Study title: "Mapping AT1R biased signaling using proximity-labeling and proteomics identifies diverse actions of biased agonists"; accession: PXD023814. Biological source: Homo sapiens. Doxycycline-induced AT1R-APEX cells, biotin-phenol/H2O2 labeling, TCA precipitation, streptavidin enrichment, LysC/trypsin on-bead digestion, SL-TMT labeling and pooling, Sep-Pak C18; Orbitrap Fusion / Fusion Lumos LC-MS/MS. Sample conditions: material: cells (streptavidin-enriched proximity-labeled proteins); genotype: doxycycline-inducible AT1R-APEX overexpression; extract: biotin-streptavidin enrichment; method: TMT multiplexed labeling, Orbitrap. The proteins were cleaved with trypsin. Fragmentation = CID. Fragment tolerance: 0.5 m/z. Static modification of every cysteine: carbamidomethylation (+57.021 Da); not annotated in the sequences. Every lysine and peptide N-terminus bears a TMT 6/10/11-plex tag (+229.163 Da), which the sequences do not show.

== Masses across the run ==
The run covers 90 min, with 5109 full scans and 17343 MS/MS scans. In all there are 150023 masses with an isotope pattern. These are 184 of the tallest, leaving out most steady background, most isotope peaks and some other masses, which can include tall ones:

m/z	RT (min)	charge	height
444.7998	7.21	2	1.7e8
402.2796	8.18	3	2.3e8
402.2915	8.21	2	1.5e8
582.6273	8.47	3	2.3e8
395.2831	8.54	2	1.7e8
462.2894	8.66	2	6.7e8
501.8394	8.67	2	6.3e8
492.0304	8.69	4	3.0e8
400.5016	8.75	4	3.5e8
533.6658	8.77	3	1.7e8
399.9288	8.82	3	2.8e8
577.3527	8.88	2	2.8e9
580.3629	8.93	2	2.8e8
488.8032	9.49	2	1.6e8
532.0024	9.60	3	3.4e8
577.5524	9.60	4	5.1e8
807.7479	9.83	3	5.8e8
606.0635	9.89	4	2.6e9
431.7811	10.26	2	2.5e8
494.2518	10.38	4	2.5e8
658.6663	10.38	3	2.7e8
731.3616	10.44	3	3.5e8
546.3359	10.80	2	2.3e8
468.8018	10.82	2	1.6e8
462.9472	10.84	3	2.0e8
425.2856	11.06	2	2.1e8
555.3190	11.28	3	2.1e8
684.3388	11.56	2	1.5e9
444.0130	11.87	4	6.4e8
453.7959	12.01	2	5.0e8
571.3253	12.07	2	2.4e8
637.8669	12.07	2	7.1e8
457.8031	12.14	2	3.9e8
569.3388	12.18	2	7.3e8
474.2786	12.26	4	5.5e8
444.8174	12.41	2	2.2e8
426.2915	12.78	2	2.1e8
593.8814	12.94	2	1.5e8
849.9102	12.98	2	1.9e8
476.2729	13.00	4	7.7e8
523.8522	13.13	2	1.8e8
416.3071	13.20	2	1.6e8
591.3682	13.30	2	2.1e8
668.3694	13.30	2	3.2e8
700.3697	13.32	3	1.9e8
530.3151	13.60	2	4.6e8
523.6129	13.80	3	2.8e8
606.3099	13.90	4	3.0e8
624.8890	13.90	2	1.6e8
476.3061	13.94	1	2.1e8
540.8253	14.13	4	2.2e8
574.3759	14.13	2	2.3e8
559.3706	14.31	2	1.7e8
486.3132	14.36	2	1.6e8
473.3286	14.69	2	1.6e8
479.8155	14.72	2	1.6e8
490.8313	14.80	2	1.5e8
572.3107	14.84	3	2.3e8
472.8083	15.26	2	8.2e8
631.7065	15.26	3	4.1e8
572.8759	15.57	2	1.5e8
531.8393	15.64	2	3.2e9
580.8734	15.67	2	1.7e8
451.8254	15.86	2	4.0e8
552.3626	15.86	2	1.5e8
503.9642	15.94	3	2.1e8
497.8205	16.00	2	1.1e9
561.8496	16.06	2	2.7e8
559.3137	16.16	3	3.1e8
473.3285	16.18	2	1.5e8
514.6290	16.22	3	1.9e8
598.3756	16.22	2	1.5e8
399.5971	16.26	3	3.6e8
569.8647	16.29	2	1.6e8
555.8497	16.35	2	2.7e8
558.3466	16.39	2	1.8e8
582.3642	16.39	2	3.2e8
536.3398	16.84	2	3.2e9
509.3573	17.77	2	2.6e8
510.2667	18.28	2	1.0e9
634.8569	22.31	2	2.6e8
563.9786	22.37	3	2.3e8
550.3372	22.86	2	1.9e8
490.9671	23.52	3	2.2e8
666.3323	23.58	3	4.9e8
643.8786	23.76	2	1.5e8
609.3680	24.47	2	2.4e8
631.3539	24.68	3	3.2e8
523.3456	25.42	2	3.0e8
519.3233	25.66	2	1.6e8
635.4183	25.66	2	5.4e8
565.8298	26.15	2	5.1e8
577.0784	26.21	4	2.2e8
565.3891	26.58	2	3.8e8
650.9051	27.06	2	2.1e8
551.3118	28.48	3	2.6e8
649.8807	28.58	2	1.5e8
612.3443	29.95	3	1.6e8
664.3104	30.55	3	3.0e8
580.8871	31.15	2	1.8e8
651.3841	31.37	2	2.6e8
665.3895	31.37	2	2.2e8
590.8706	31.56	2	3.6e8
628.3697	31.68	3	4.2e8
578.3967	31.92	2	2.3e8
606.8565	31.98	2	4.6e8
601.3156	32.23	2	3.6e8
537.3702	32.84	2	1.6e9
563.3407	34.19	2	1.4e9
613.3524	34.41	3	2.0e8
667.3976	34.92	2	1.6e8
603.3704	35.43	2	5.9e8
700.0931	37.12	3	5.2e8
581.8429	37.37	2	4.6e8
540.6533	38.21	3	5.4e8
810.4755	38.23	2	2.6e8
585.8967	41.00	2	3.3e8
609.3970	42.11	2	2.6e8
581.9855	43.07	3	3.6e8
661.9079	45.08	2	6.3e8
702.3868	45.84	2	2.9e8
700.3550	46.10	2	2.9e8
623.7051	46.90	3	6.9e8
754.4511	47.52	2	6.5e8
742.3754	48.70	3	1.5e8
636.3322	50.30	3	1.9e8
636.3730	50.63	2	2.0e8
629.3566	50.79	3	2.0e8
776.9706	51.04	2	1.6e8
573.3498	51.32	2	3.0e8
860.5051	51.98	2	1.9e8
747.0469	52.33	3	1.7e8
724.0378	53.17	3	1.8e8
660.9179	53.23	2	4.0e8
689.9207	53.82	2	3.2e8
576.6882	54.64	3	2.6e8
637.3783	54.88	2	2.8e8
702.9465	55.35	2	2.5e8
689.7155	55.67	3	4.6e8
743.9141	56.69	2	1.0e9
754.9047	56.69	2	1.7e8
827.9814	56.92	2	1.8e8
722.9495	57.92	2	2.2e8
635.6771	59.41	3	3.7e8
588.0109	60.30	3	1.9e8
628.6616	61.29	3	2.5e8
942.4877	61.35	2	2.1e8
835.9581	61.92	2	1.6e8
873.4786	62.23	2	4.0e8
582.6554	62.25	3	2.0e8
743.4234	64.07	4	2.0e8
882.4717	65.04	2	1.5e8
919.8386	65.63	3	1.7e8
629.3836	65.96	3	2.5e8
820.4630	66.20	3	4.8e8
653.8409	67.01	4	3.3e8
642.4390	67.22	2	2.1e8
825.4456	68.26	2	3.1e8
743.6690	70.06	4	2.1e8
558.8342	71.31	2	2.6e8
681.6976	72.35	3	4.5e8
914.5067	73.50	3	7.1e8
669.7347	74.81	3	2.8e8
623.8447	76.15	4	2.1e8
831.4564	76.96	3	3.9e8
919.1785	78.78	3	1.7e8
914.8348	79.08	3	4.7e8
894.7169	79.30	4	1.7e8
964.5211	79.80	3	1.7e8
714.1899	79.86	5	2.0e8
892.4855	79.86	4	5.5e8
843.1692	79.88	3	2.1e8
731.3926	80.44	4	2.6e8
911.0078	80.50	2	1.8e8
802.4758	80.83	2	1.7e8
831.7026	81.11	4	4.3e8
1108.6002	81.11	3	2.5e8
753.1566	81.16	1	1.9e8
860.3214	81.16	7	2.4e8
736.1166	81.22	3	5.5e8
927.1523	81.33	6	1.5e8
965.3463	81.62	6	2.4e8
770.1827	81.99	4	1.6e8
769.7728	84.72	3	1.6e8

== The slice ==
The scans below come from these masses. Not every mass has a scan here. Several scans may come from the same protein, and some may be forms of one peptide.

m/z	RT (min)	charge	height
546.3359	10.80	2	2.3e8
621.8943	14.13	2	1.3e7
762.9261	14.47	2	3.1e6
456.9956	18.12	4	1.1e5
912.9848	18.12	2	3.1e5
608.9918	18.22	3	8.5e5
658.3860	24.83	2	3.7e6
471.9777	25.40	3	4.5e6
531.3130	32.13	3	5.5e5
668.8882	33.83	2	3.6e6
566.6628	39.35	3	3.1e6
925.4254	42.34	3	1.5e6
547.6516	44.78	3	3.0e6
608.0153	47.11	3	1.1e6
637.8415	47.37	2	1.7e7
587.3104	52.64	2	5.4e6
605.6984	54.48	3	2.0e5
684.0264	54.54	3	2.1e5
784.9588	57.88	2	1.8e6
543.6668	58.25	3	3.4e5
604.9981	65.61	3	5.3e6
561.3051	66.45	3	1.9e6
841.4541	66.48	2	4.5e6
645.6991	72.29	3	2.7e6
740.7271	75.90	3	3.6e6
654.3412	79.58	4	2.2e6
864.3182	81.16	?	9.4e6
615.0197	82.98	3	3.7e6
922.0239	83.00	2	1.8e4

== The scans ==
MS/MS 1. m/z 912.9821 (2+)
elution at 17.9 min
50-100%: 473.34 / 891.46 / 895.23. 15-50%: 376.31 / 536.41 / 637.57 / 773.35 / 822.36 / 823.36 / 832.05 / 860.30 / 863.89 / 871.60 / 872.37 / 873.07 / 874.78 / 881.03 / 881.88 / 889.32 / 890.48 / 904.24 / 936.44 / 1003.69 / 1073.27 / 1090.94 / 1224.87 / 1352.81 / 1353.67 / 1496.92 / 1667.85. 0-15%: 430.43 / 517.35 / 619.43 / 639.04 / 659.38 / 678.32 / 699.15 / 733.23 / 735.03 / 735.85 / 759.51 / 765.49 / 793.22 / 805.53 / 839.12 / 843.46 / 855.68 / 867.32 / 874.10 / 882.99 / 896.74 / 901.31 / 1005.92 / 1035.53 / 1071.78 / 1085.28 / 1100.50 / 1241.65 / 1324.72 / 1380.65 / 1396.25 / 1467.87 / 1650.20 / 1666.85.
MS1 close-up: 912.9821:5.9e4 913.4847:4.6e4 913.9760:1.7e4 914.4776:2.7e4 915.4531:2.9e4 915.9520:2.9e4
Assigned peaks: 473.34 [y(2)], 891.46 [b(7)-18], 1352.81 [b(11)], 904.24 [precursor-18^2], 822.36 [b(6)], 1496.92 [y(12)], 376.31 [y(1)], 1003.69 [y(7)], 1353.67 [b(11) M+1], 1090.94 [y(8)], 823.36 [b(6) M+1], 1224.87 [b(10)], 430.43 [b(2)], 517.35 [b(3)]
Top candidate: VTSSMSSPSMQPK, 0.99
From: Liprin-alpha-1 (PPFIA1, Q13136)

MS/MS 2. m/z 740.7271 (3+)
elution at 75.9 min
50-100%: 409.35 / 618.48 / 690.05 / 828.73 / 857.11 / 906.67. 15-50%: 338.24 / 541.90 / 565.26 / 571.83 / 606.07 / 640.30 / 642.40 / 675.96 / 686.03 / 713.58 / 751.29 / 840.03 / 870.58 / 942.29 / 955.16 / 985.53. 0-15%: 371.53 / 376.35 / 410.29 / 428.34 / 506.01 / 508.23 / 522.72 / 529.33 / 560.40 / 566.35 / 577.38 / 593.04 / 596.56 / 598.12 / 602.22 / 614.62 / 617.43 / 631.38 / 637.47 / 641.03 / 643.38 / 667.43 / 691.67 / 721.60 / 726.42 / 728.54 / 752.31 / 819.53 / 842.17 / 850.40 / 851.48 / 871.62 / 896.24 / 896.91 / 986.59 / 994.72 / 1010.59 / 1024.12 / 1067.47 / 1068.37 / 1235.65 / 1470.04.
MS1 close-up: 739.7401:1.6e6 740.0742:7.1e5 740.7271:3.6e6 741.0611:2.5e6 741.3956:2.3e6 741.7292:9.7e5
Assigned peaks: 906.67 [b(15)^2], 857.11 [b(14)^2], 828.73 [b(13)^2], 618.48 [y(11)^2], 409.35 [y(3)], 565.26 [y(5)], 751.29 [y(6)], 942.29 [b(16)^2], 985.53 [b(7)], 675.96 [y(12)^2], 686.03 [b(11)^2], 642.40 [b(4)], 870.58 [b(6)], 541.90 [b(8)^2], 606.07 [b(10)^2], 338.24 [y(2)], 508.23 [y(4)], 752.31 [y(6) M+1], 577.38 [b(9)^2], 1010.59 [y(8)], 986.59 [b(7) M+1], 566.35 [y(5) M+1], 850.40 [y(7)], 896.91 [y(16)^2], 1235.65 [y(11)], 1067.47 [y(9)], 643.38 [b(4) M+1], 428.34 [b(2)], 871.62 [b(6) M+1], 851.48 [y(7) M+1], 726.42 [b(12)-18^2], 819.53 [b(13)-18^2], 529.33 [b(3)], 376.35 [y(6)^2], 1068.37 [y(9) M+1]
Top candidate: VVTLVEDPAGCVWGVAYR, 0.99
From: Glutathione-specific gamma-glutamylcyclotransferase 2 (CHAC2, Q8WUX2)

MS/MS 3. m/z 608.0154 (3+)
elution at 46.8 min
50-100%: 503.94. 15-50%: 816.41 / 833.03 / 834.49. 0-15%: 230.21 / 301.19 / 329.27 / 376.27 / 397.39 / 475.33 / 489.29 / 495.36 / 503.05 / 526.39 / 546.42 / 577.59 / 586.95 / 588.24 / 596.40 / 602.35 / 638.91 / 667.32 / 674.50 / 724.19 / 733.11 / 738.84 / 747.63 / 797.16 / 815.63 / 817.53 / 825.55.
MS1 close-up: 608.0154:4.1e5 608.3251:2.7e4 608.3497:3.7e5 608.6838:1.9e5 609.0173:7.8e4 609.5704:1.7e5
Assigned peaks: none made
Top candidate: none found

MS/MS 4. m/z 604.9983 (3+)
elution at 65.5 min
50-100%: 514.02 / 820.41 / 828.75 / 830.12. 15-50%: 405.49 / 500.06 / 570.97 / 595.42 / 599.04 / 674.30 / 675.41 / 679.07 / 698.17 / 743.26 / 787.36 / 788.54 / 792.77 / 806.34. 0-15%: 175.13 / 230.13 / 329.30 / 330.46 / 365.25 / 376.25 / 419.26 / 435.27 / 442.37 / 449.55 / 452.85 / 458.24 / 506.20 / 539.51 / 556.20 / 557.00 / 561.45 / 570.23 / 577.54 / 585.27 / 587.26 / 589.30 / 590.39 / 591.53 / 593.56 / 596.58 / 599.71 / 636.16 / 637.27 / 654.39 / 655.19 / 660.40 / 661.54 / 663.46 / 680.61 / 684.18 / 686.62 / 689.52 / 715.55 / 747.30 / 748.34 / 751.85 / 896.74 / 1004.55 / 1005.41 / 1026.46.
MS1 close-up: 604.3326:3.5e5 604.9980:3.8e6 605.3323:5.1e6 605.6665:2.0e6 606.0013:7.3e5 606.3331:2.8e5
Assigned peaks: 820.41 [b(13)^2], 514.02 [b(7)^2], 743.26 [y(13)^2], 674.30 [y(6)], 698.17 [b(11)^2], 787.36 [y(7)], 599.04 [precursor-18^3], 675.41 [y(6) M+1], 570.23 [b(8)^2], 589.30 [b(3)], 660.40 [b(4)], 654.39 [b(10)^2], 747.30 [b(5)], 329.30 [b(1)], 442.37 [b(2)], 506.20 [y(4)], 419.26 [y(3)], 175.13 [y(1)], 1026.46 [b(7)], 748.34 [b(5) M+1]
Top candidate: VLFASQEIPASPFR plus a sodium ion in place of a proton (+21.982 Da), site not determined, 0.40
From: Filamin-B (FLNB, O75369), if the peptide is right

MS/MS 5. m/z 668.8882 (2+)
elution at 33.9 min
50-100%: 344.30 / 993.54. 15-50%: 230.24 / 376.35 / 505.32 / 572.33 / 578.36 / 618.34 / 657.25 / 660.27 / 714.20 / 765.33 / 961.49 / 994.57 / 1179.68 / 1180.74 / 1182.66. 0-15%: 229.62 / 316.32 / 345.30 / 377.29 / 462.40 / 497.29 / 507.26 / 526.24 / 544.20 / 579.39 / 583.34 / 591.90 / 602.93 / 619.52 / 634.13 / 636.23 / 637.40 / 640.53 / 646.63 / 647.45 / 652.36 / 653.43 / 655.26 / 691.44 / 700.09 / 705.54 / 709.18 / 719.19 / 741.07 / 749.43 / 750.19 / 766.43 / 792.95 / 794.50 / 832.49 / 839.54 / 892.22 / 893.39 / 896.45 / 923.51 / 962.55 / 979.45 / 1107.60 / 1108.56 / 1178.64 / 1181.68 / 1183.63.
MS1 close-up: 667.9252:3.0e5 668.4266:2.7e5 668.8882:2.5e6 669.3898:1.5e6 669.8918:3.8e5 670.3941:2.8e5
Assigned peaks: 993.54 [y(6)], 344.30 [b(1)], 660.27 [precursor-18^2], 376.35 [y(1)], 994.57 [y(6) M+1], 765.33 [y(4)], 618.34 [y(3)], 961.49 [b(6)], 505.32 [y(2)], 572.33 [b(3)], 316.32 [a(1)], 832.49 [b(5)], 766.43 [y(4) M+1], 544.20 [a(3)], 619.52 [y(3) M+1], 377.29 [y(1) M+1], 962.55 [b(6) M+1], 497.29 [y(6)^2], 896.45 [y(5)]
Top candidate: NPMFLEK, 0.99
From: G protein-regulated inducer of neurite outgrowth 1 (GPRIN1, Q7Z2K8)

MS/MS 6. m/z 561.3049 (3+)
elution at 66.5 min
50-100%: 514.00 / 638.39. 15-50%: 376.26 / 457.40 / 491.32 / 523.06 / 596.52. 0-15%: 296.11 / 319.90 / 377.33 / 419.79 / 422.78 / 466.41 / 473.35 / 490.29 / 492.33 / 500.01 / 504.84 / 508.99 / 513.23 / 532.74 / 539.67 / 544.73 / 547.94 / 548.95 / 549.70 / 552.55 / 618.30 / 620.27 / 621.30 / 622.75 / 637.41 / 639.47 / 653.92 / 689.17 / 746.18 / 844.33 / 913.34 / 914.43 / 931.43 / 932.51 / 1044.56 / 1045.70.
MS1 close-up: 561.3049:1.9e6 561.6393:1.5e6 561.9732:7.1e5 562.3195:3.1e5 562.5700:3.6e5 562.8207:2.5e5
Assigned peaks: 514.00 [b(7)-18^2], 638.39 [y(3)], 523.06 [b(7)^2], 491.32 [y(2)], 596.52 [b(8)^2], 376.26 [y(1)], 457.40 [b(6)-18^2], 913.34 [b(6)-18], 639.47 [y(3) M+1], 319.90 [y(3)^2], 466.41 [b(6)^2], 931.43 [b(6)], 618.30 [b(3)], 1044.56 [b(7)], 492.33 [y(2) M+1], 914.43 [b(6)-18 M+1], 620.27 [y(3)-18], 844.33 [b(5)], 1045.70 [b(7) M+1], 653.92 [b(9)^2], 532.74 [y(7)^2], 377.33 [y(1) M+1], 932.51 [b(6) M+1], 621.30 [y(3)-18 M+1]
Top candidate: WMAPESIFDK, 0.99
From: Vascular endothelial growth factor receptor 3 (FLT4, P35916) (or a close relative)

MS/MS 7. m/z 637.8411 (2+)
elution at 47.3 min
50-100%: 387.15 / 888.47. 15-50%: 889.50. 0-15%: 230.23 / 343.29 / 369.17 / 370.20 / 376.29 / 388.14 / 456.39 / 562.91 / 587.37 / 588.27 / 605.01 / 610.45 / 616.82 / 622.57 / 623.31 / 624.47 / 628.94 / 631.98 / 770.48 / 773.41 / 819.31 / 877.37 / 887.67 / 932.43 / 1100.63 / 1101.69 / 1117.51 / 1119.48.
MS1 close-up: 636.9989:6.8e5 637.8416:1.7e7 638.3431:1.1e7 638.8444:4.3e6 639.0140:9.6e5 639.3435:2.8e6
Assigned peaks: 888.47 [b(5)], 387.15 [y(3)], 889.50 [b(5) M+1], 388.14 [y(3) M+1], 1100.63 [b(7)], 456.39 [b(2)], 628.94 [precursor-18^2], 343.29 [b(1)], 587.37 [b(3)], 932.43 [y(7)], 370.20 [y(3)-17], 819.31 [y(6)], 773.41 [b(4)], 1101.69 [b(7) M+1], 588.27 [b(3) M+1]
Top candidate: LIMWDPDR, 0.99
From: MAGUK p55 subfamily member 2 (MPP2, Q14168)

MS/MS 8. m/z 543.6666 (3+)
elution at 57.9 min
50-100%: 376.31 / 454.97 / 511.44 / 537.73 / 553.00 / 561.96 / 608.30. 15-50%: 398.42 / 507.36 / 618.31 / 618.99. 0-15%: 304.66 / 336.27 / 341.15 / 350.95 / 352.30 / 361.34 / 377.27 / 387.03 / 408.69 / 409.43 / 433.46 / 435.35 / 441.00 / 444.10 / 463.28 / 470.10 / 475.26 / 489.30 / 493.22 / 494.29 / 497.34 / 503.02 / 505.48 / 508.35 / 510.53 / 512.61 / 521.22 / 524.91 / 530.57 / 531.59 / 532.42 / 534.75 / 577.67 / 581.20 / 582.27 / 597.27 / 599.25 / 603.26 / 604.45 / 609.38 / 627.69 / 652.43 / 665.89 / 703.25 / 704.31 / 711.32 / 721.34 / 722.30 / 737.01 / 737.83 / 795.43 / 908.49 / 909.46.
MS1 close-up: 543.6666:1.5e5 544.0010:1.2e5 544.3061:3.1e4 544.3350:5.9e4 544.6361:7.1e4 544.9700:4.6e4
Assigned peaks: 511.44 [b(7)^2], 537.73 [precursor-18^3], 454.97 [b(6)^2], 376.31 [y(1)], 561.96 [b(8)^2], 608.30 [y(3)], 507.36 [y(2)], 618.31 [b(9)-18^2], 398.42 [b(5)^2], 627.69 [b(9)^2], 609.38 [y(3) M+1], 721.34 [y(4)], 377.27 [y(1) M+1], 508.35 [y(2) M+1], 908.49 [b(6)], 722.30 [y(4) M+1], 795.43 [b(5)], 909.46 [b(6) M+1]
Top candidate: HTIVDILTMK, 0.98
From: Cytoskeleton-associated protein 2 (CKAP2, Q8WWK9)

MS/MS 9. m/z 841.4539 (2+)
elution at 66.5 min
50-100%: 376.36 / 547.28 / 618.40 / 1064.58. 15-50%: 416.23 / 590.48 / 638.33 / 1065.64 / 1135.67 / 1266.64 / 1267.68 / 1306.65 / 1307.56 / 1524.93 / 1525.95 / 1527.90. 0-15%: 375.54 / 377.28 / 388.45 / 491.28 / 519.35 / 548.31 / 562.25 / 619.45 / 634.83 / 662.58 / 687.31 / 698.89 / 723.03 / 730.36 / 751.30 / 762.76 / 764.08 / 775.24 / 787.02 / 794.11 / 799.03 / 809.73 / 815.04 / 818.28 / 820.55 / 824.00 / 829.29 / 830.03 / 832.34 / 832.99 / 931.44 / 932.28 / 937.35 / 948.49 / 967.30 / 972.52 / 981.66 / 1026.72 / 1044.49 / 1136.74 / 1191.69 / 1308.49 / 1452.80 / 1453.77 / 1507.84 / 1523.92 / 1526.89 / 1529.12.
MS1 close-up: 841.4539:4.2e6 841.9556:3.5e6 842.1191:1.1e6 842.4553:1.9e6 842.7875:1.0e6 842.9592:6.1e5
Same neutral mass as scan 6, in a different charge state and at about the same time. The peaks in common include scan 6's b(3), b(6), b(7), y(1), y(2) and y(3).
Assigned peaks: 1064.58 [y(7)], 547.28 [b(2)], 376.36 [y(1)], 618.40 [b(3)], 1306.65 [b(9)], 416.23 [b(1)], 1135.67 [y(8)], 1065.64 [y(7) M+1], 1266.64 [y(9)], 638.33 [y(3)], 1307.56 [b(9) M+1], 1267.68 [y(9) M+1], 832.34 [precursor-18^2], 1136.74 [y(8) M+1], 931.44 [b(6)], 619.45 [b(3) M+1], 519.35 [a(2)], 1044.49 [b(7)], 377.28 [y(1) M+1], 491.28 [y(2)], 751.30 [y(4)], 548.31 [b(2) M+1], 932.28 [b(6) M+1], 820.55 [y(5)-18], 1191.69 [b(8)], 687.31 [a(4)]
Top candidate: WMAPESIFDK, 0.99
From: Vascular endothelial growth factor receptor 3 (FLT4, P35916) (or a close relative)

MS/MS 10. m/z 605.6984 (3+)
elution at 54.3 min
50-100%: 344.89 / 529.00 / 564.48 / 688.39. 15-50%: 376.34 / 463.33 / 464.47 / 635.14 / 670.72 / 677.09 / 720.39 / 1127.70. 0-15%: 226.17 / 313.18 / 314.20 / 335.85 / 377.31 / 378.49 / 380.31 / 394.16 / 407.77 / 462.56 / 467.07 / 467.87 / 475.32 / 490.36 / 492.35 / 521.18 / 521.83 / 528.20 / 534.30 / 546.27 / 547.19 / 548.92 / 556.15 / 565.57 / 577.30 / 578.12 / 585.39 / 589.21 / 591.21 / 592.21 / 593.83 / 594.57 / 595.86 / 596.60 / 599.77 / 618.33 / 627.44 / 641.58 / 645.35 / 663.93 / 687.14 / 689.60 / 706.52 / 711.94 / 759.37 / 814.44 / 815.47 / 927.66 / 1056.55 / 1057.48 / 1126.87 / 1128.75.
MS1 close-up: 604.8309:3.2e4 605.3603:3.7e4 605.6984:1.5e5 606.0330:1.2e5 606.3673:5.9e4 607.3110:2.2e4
Assigned peaks: 564.48 [b(8)^2], 688.39 [y(5)], 529.00 [b(7)^2], 344.89 [y(5)^2], 677.09 [b(11)^2], 464.47 [b(6)^2], 720.39 [b(12)^2], 376.34 [y(1)], 463.33 [y(2)], 1127.70 [b(8)], 591.21 [y(4)], 1128.75 [b(8) M+1], 641.58 [b(10)^2], 814.44 [b(5)], 380.31 [y(6)^2], 534.30 [y(3)], 927.66 [b(6)], 618.33 [b(3)], 377.31 [y(1) M+1], 815.47 [b(5) M+1], 490.36 [b(2)], 1056.55 [b(7)], 1057.48 [b(7) M+1], 592.21 [y(4) M+1], 759.37 [y(6)]
Top candidate: IFQPVIEAPGASK, 0.99
From: Death-inducer obliterator 1 (DIDO1, Q9BTC0)

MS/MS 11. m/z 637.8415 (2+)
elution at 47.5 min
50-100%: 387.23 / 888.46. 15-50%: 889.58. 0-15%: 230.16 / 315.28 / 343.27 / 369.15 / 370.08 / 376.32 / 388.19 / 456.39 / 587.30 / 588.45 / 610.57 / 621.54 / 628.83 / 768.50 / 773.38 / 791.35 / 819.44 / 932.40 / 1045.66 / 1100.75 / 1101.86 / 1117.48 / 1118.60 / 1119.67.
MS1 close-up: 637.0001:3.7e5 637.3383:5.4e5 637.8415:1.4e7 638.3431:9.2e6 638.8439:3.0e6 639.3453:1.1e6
The same precursor as scan 7 and at about the same time. Recurring here: that scan's b(1), b(2), b(3), b(5), b(7), y(3), y(6) and y(7).
Assigned peaks: 888.46 [b(5)], 387.23 [y(3)], 889.58 [b(5) M+1], 1100.75 [b(7)], 388.19 [y(3) M+1], 456.39 [b(2)], 587.30 [b(3)], 343.27 [b(1)], 370.08 [y(3)-17], 932.40 [y(7)], 819.44 [y(6)], 1101.86 [b(7) M+1], 315.28 [a(1)], 588.45 [b(3) M+1]
Top candidate: LIMWDPDR, 0.99
From: MAGUK p55 subfamily member 2 (MPP2, Q14168)

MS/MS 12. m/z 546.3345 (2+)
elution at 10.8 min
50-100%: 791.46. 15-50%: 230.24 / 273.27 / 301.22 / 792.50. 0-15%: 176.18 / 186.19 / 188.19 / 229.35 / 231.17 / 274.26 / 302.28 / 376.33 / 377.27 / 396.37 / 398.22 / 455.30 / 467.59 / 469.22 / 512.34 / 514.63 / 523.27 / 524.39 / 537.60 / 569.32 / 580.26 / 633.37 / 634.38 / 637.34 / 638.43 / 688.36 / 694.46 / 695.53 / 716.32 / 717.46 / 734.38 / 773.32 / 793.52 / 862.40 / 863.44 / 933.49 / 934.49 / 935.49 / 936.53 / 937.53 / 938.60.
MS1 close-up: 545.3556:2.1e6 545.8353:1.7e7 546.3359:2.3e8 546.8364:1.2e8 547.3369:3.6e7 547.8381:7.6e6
Assigned peaks: 791.46 [y(6)], 301.22 [b(1)], 273.27 [a(1)], 792.50 [y(6) M+1], 396.37 [y(6)^2], 376.33 [y(1)], 694.46 [y(5)], 637.34 [y(4)], 716.32 [b(6)], 523.27 [y(2)], 580.26 [y(3)], 695.53 [y(5) M+1], 377.27 [y(1) M+1], 638.43 [y(4) M+1], 717.46 [b(6) M+1]
Top candidate: APGGGFK, 0.99
From: SH2 domain-containing adapter protein B (SHB, Q15464)

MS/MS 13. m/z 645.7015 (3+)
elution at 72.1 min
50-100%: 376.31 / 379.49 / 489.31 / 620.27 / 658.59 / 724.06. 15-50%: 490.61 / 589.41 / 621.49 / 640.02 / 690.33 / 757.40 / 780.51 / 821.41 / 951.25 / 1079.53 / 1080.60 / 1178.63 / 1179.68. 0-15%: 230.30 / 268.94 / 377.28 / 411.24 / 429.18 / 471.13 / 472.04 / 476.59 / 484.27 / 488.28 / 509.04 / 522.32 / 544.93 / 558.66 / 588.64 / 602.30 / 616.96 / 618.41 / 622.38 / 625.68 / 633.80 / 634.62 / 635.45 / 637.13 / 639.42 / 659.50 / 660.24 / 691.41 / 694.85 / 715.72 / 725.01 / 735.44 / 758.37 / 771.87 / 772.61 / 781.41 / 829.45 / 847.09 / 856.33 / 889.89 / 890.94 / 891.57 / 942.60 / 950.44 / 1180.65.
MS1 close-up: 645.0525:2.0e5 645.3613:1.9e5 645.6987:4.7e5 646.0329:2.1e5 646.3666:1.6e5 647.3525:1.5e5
Assigned peaks: 724.06 [b(10)^2], 489.31 [y(2)], 620.27 [y(3)], 658.59 [b(9)^2], 379.49 [y(4)^2], 376.31 [y(1)], 1178.63 [b(8)], 757.40 [y(4)], 1079.53 [b(7)], 1179.68 [b(8) M+1], 780.51 [b(11)^2], 1080.60 [b(7) M+1], 690.33 [b(4)], 821.41 [b(5)], 640.02 [precursor-18^3], 377.28 [y(1) M+1], 602.30 [y(3)-18], 758.37 [y(4) M+1], 411.24 [b(5)^2], 950.44 [b(6)], 856.33 [y(5)], 691.41 [b(4) M+1], 484.27 [y(6)-18^2]
Top candidate: SLFLMEEVHMIK, 0.99
From: ATP-binding cassette sub-family C member 5 (ABCC5, O15440)

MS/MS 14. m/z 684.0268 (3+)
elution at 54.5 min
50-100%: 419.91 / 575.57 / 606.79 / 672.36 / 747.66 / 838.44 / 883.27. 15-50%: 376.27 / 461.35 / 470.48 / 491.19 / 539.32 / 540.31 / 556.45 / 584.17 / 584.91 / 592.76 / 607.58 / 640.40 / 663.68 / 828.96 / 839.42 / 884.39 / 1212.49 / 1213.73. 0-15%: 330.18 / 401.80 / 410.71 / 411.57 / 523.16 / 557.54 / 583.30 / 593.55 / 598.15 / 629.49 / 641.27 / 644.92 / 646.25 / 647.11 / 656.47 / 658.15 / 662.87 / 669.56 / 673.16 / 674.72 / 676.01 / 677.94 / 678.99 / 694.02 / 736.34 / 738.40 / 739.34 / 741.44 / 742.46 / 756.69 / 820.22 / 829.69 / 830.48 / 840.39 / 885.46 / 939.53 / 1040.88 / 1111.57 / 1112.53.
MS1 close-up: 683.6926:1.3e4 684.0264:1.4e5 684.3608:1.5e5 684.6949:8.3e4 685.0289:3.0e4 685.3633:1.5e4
Assigned peaks: 606.79 [b(8)^2], 838.44 [y(5)], 419.91 [y(5)^2], 539.32 [y(2)], 839.42 [y(5) M+1], 376.27 [y(1)], 556.45 [b(7)^2], 1212.49 [b(8)], 470.48 [y(6)^2], 584.17 [y(8)^2], 828.96 [b(12)-18^2], 491.19 [b(6)^2], 640.40 [y(3)], 461.35 [y(6)-18^2], 741.44 [y(4)], 1111.57 [b(7)], 736.34 [b(4)], 756.69 [b(11)^2], 939.53 [y(6)], 1112.53 [b(7) M+1], 658.15 [y(9)^2]
Top candidate: TFEEFPMTPTTYK, 0.99
From: Vascular endothelial growth factor receptor 3 (FLT4, P35916)

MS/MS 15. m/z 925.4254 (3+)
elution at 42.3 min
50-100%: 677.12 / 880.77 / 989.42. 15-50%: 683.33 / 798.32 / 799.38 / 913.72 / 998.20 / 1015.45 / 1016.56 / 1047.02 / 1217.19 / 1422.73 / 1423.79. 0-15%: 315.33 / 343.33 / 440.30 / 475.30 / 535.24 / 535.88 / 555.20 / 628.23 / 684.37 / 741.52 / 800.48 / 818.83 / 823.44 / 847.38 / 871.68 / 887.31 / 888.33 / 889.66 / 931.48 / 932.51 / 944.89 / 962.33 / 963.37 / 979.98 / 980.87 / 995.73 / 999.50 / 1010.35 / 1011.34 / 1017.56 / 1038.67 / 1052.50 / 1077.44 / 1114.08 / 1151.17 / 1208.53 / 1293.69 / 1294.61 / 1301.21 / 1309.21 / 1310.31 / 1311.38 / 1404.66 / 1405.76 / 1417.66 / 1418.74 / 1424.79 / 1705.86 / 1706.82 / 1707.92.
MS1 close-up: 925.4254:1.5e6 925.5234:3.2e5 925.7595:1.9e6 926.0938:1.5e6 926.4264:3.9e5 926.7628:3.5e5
Assigned peaks: 880.77 [b(13)^2], 989.42 [y(15)^2], 677.12 [b(10)^2], 798.32 [b(5)], 1015.45 [y(7)], 1016.56 [y(7) M+1], 913.72 [b(6)], 799.38 [b(5) M+1], 1422.73 [y(10)], 683.33 [b(4)], 343.33 [b(1)], 741.52 [b(11)^2], 931.48 [y(14)^2], 684.37 [b(4) M+1], 475.30 [y(3)], 887.31 [y(6)], 440.30 [b(2)], 315.33 [a(1)], 1293.69 [y(9)], 1052.50 [b(7)-17], 1705.86 [y(13)], 1294.61 [y(9) M+1], 1404.66 [y(10)-18], 1405.76 [y(10)-18 M+1]
Top candidate: LPQDDDRPADEYDQPWEWNR, 0.99
From: SH2 domain-containing adapter protein B (SHB, Q15464)

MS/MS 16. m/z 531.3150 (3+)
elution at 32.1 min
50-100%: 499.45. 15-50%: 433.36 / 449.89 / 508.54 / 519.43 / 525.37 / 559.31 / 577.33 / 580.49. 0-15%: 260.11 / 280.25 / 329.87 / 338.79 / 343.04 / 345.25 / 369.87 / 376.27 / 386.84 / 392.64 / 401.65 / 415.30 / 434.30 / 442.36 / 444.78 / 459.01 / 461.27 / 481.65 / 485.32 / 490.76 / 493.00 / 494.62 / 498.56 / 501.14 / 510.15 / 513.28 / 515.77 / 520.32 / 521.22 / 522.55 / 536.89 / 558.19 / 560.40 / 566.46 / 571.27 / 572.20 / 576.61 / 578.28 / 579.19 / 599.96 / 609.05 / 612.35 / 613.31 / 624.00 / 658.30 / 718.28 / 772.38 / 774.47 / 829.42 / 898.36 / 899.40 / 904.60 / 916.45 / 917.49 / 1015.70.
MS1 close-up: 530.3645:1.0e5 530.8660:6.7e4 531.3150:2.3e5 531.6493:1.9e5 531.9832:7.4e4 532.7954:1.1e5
Assigned peaks: 499.45 [b(3) or b(8)-18^2], 577.33 [y(4)], 580.49 [b(10)^2], 508.54 [b(8)^2], 433.36 [y(2)], 559.31 [y(4)-18], 525.37 [precursor-18^3], 449.89 [b(7)-18^2], 376.27 [y(1)], 599.96 [b(11)-18^2], 459.01 [b(7)^2], 578.28 [y(4) M+1], 612.35 [b(4)], 916.45 [b(7)], 536.89 [b(9)^2], 434.30 [y(2) M+1], 490.76 [y(8)^2], 772.38 [b(5)], 1015.70 [b(8)], 613.31 [b(4) M+1], 917.49 [b(7) M+1]
Top candidate: LVGICGSVGSGK, 0.99
From: ATP-binding cassette sub-family C member 5 (ABCC5, O15440)

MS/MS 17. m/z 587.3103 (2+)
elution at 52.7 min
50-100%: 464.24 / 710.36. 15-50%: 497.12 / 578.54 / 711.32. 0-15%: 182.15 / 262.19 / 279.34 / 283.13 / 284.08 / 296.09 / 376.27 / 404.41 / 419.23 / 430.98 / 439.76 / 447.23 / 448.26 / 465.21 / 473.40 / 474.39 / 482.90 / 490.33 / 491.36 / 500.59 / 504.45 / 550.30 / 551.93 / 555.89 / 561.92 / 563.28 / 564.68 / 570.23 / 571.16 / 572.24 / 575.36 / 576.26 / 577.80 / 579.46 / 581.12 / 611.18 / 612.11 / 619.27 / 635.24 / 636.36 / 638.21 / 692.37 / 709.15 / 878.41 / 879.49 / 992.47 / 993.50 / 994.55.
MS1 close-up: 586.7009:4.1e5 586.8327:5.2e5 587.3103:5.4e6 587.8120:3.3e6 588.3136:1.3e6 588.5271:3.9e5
Assigned peaks: 710.36 [b(4)], 464.24 [y(4)], 711.32 [b(4) M+1], 578.54 [precursor-18^2], 878.41 [b(6)], 465.21 [y(4) M+1], 447.23 [y(4)-17], 296.09 [y(2)], 563.28 [b(3)], 992.47 [b(7)], 611.18 [y(5)], 879.49 [b(6) M+1], 612.11 [y(5) M+1], 448.26 [y(4)-17 M+1]
Top candidate: YGLFPANY, 0.95
From: Src substrate cortactin (CTTN, Q14247)

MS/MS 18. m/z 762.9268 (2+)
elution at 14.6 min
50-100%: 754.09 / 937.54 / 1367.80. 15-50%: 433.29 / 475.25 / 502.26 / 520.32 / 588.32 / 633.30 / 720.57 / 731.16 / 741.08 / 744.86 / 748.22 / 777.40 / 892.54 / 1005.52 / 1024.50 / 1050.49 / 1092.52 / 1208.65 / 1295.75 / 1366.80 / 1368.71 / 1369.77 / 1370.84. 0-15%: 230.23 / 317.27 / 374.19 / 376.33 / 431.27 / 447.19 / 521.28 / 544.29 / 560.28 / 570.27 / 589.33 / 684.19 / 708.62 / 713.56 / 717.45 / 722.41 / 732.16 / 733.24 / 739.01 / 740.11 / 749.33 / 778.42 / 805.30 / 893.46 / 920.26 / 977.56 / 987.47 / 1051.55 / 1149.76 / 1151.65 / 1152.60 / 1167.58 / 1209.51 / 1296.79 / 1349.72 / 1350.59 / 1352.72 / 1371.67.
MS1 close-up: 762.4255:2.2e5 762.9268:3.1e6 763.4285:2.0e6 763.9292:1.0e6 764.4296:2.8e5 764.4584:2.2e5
Assigned peaks: 754.09 [precursor-18^2], 937.54 [y(7)], 777.40 [y(6)], 520.32 [y(3)], 588.32 [b(4)], 720.57 [y(5)], 475.25 [b(3)], 1005.52 [b(8)], 892.54 [b(7)], 433.29 [y(2)], 502.26 [y(3)-18], 1050.49 [y(8)], 1208.65 [y(10)], 1092.52 [b(9)], 633.30 [y(4)], 560.28 [a(4)], 805.30 [b(6)], 376.33 [y(1)], 1151.65 [y(9)], 447.19 [a(3)], 317.27 [b(1)], 1209.51 [y(10) M+1], 1149.76 [b(10)], 1051.55 [y(8) M+1], 374.19 [b(2)], 893.46 [b(7) M+1], 521.28 [y(3) M+1], 589.33 [b(4) M+1], 778.42 [y(6) M+1], 570.27 [b(4)-18], 977.56 [a(8)], 1152.60 [y(9) M+1], 987.47 [b(8)-18]
Top candidate: SGTLCGSLSGK, 0.99
From: MAGUK p55 subfamily member 2 (MPP2, Q14168)

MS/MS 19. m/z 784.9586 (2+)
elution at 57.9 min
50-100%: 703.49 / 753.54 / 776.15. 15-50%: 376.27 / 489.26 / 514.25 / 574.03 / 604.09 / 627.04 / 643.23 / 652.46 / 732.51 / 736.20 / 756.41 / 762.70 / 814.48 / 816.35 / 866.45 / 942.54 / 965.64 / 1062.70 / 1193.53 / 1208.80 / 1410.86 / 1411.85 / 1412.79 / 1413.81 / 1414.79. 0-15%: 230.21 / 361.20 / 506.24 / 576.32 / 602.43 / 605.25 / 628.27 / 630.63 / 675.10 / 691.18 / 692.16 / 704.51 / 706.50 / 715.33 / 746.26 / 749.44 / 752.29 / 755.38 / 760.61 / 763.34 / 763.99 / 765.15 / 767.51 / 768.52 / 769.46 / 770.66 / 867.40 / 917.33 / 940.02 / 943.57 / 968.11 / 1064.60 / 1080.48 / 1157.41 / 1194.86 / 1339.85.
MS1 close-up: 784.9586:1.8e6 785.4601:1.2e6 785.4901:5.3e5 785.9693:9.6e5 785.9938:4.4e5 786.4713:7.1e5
Assigned peaks: 776.15 [precursor-18^2], 703.49 [b(4)], 753.54 [y(4)], 376.27 [y(1)], 816.35 [b(5)], 604.09 [b(3)], 652.46 [y(3)], 866.45 [y(5)], 965.64 [y(6)], 1193.53 [b(8)], 489.26 [y(2)], 1208.80 [y(8)], 867.40 [y(5) M+1], 917.33 [b(6)], 576.32 [a(3)], 704.51 [b(4) M+1], 605.25 [b(3) M+1], 361.20 [b(1)], 1080.48 [b(7)]
Top candidate: MNEVLTYIK, 0.99
From: ATP-binding cassette sub-family C member 5 (ABCC5, O15440)

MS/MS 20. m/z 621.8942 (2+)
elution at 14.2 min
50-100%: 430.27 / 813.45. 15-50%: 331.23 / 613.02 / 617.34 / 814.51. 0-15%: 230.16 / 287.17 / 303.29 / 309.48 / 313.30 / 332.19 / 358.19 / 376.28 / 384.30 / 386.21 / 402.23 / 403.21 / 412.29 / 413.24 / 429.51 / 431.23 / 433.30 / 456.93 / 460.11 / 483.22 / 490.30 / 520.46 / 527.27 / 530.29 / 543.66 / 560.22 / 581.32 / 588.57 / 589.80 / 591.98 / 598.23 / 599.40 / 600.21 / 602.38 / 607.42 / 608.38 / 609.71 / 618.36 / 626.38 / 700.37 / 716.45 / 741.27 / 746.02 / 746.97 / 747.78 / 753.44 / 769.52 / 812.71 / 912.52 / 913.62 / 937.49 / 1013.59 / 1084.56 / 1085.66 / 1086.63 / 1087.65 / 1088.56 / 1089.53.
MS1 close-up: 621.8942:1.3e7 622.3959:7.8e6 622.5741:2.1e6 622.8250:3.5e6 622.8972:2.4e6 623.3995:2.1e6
Assigned peaks: 813.45 [y(6)], 430.27 [b(2)], 331.23 [b(1)], 613.02 [precursor-18^2], 814.51 [y(6) M+1], 617.34 [y(4)], 402.23 [a(2)], 412.29 [b(2)-18], 912.52 [y(7)], 431.23 [b(2) M+1], 433.30 [y(2)], 376.28 [y(1)], 303.29 [a(1)], 527.27 [b(3)], 913.62 [y(7) M+1], 520.46 [y(3)], 456.93 [y(7)^2], 716.45 [y(5)], 626.38 [b(4)], 618.36 [y(4) M+1], 413.24 [b(2)-18 M+1]
Top candidate: TVPVPSGK, 0.99
From: G protein-regulated inducer of neurite outgrowth 1 (GPRIN1, Q7Z2K8)

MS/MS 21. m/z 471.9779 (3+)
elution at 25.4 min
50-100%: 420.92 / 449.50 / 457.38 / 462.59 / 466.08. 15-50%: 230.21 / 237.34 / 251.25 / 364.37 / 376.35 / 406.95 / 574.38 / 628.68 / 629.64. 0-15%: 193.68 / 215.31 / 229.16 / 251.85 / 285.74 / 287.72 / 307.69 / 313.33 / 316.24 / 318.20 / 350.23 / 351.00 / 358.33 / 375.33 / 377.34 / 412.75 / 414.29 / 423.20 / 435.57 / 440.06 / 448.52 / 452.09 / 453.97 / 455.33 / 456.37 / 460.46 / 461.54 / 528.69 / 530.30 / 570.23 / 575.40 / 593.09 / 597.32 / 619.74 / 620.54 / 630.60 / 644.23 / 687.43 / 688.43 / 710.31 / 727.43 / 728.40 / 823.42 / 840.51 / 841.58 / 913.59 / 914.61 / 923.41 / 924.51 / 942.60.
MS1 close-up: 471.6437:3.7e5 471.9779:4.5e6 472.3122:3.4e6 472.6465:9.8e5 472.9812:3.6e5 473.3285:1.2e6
Assigned peaks: 457.38 [y(6)^2], 466.08 [precursor-18^3], 420.92 [b(5)^2], 376.35 [y(1)], 237.34 [y(2)^2], 251.25 [b(2)^2], 364.37 [b(4)^2], 574.38 [y(3)], 307.69 [b(3)^2], 687.43 [y(4)], 448.52 [y(6)-18^2], 727.43 [b(4)], 377.34 [y(1) M+1], 597.32 [b(3)-17], 840.51 [b(5)], 913.59 [y(6)], 455.33 [y(2)-18], 575.40 [y(3) M+1], 688.43 [y(4) M+1], 841.58 [b(5) M+1], 728.40 [b(4) M+1], 914.61 [y(6) M+1]
Top candidate: RDLLLTPK, 0.80 or RDLILTPK, 0.20
I/L variants: identical fragment masses.
From: Unconventional myosin-Ie (MYO1E, Q12965) (or a close relative)

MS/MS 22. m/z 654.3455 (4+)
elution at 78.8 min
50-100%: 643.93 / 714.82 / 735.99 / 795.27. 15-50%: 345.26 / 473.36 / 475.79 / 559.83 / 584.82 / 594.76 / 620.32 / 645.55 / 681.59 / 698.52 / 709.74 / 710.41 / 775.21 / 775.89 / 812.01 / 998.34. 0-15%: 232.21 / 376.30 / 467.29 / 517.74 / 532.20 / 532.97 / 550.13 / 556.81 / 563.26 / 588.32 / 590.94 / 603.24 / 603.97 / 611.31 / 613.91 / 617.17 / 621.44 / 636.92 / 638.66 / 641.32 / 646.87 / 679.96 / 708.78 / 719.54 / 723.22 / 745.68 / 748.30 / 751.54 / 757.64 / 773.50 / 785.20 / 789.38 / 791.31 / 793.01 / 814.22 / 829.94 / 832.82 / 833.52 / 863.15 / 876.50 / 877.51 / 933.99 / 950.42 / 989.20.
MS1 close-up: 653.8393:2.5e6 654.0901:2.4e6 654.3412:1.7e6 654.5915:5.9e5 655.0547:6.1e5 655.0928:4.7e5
Assigned peaks: 643.93 [b(10)-18^2], 559.83 [b(8)^2], 998.34 [b(16)^2], 473.36 [y(4)], 710.41 [b(11)^2], 620.32 [y(5)], 775.89 [b(12)^2], 475.79 [y(8)^2], 345.26 [y(3)], 950.42 [y(8)], 832.82 [b(13)^2], 232.21 [y(2)], 748.30 [y(6)], 621.44 [y(5) M+1], 603.24 [y(5)-17 or b(9)^2], 933.99 [b(15)^2], 876.50 [b(14)^2], 989.20 [b(16)-18^2], 646.87 [y(11)-18^2]
Top candidate: QGVLHLLQSVNMDSDQFQLGR, 0.99
From: Unconventional myosin-Ie (MYO1E, Q12965)

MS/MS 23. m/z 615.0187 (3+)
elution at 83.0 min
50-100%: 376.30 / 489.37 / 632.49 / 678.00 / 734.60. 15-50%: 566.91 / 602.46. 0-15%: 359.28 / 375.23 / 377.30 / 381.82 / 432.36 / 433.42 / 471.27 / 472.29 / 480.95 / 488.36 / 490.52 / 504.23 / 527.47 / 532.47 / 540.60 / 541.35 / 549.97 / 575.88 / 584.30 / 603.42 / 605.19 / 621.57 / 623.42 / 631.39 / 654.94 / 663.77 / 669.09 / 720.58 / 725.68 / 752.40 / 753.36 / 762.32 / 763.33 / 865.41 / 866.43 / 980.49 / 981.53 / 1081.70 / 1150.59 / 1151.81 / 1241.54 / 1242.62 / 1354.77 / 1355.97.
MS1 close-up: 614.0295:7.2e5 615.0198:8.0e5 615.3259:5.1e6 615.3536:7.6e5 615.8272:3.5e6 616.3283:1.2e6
Assigned peaks: 734.60 [b(10)^2], 376.30 [y(1)], 489.37 [y(2)], 602.46 [y(3)], 490.52 [y(2) M+1], 541.35 [b(7)^2], 532.47 [b(7)-18^2], 865.41 [b(5)], 603.42 [y(3) M+1], 621.57 [b(8)^2], 480.95 [y(6)-18^2], 433.42 [b(5)^2], 752.40 [b(4)], 980.49 [b(6)], 762.32 [y(4)], 381.82 [y(4)^2], 866.43 [b(5) M+1], 432.36 [y(5)^2], 981.53 [b(6) M+1], 1354.77 [b(9)], 753.36 [b(4) M+1], 763.33 [y(4) M+1]
Top candidate: FIDFIDTCLIK, 0.99
From: Misshapen-like kinase 1 (MINK1, Q8N4C8)

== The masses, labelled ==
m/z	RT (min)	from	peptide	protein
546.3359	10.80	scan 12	APGGGFK	SHB
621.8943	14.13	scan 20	TVPVPSGK	GPRIN1
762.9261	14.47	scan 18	SGTLCGSLSGK	MPP2
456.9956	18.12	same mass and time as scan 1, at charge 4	VTSSMSSPSMQPK	PPFIA1
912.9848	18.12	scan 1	VTSSMSSPSMQPK	PPFIA1
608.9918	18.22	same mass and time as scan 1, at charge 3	VTSSMSSPSMQPK	PPFIA1
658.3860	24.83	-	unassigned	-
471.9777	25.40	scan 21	RDLLLTPK (I or L uncertain)	MYO1E (or a close relative)
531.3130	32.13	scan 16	LVGICGSVGSGK	ABCC5
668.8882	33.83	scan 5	NPMFLEK	GPRIN1
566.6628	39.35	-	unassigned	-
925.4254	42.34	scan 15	LPQDDDRPADEYDQPWEWNR	SHB
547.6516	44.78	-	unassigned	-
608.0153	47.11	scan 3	unassigned	-
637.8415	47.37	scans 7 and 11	LIMWDPDR	MPP2
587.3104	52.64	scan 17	YGLFPANY	CTTN
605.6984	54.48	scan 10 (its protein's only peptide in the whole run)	IFQPVIEAPGASK	DIDO1 (rests on one peptide)
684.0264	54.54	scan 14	TFEEFPMTPTTYK	FLT4
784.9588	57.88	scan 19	MNEVLTYIK	ABCC5
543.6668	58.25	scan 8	HTIVDILTMK	CKAP2
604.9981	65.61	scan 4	VLFASQEIPASPFR with a sodium ion in place of a proton (+21.982 Da) (unlocalised) (only a guess)	FLNB, if the peptide is right
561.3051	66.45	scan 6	WMAPESIFDK	FLT4 (or a close relative)
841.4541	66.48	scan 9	WMAPESIFDK	FLT4 (or a close relative)
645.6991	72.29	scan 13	SLFLMEEVHMIK	ABCC5
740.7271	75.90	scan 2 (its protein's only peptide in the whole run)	VVTLVEDPAGCVWGVAYR	CHAC2 (rests on one peptide)
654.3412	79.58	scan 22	QGVLHLLQSVNMDSDQFQLGR	MYO1E
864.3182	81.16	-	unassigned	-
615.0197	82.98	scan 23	FIDFIDTCLIK	MINK1
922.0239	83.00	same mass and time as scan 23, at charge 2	FIDFIDTCLIK	MINK1

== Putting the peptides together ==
- Scans 5 and 20: 2 peptides of G protein-regulated inducer of neurite outgrowth 1 (GPRIN1, Q7Z2K8). These scans cover residues 146-152 and 582-589 of its 1008 residues.
- Scans 6, 9 and 14: 2 peptides of Vascular endothelial growth factor receptor 3 (FLT4, P35916). These scans cover residues 1080-1089 and 1254-1266 of its 1363 residues. 1 of the peptides could also come from a close relative.
- Scans 7, 11 and 18: 2 peptides of MAGUK p55 subfamily member 2 (MPP2, Q14168). These scans cover residues 330-340 and 394-401 of its 576 residues.
- Scans 12 and 15: 2 peptides of SH2 domain-containing adapter protein B (SHB, Q15464). These scans cover residues 325-344 and 376-382 of its 509 residues.
- Scans 13, 16 and 19: 3 peptides of ATP-binding cassette sub-family C member 5 (ABCC5, O15440). These scans cover residues 358-366, 469-480 and 590-601 of its 1437 residues.
- Scans 21 and 22: 2 peptides of Unconventional myosin-Ie (MYO1E, Q12965). These scans cover residues 653-673 and 782-789 of its 1108 residues. 1 of the peptides could also come from a close relative.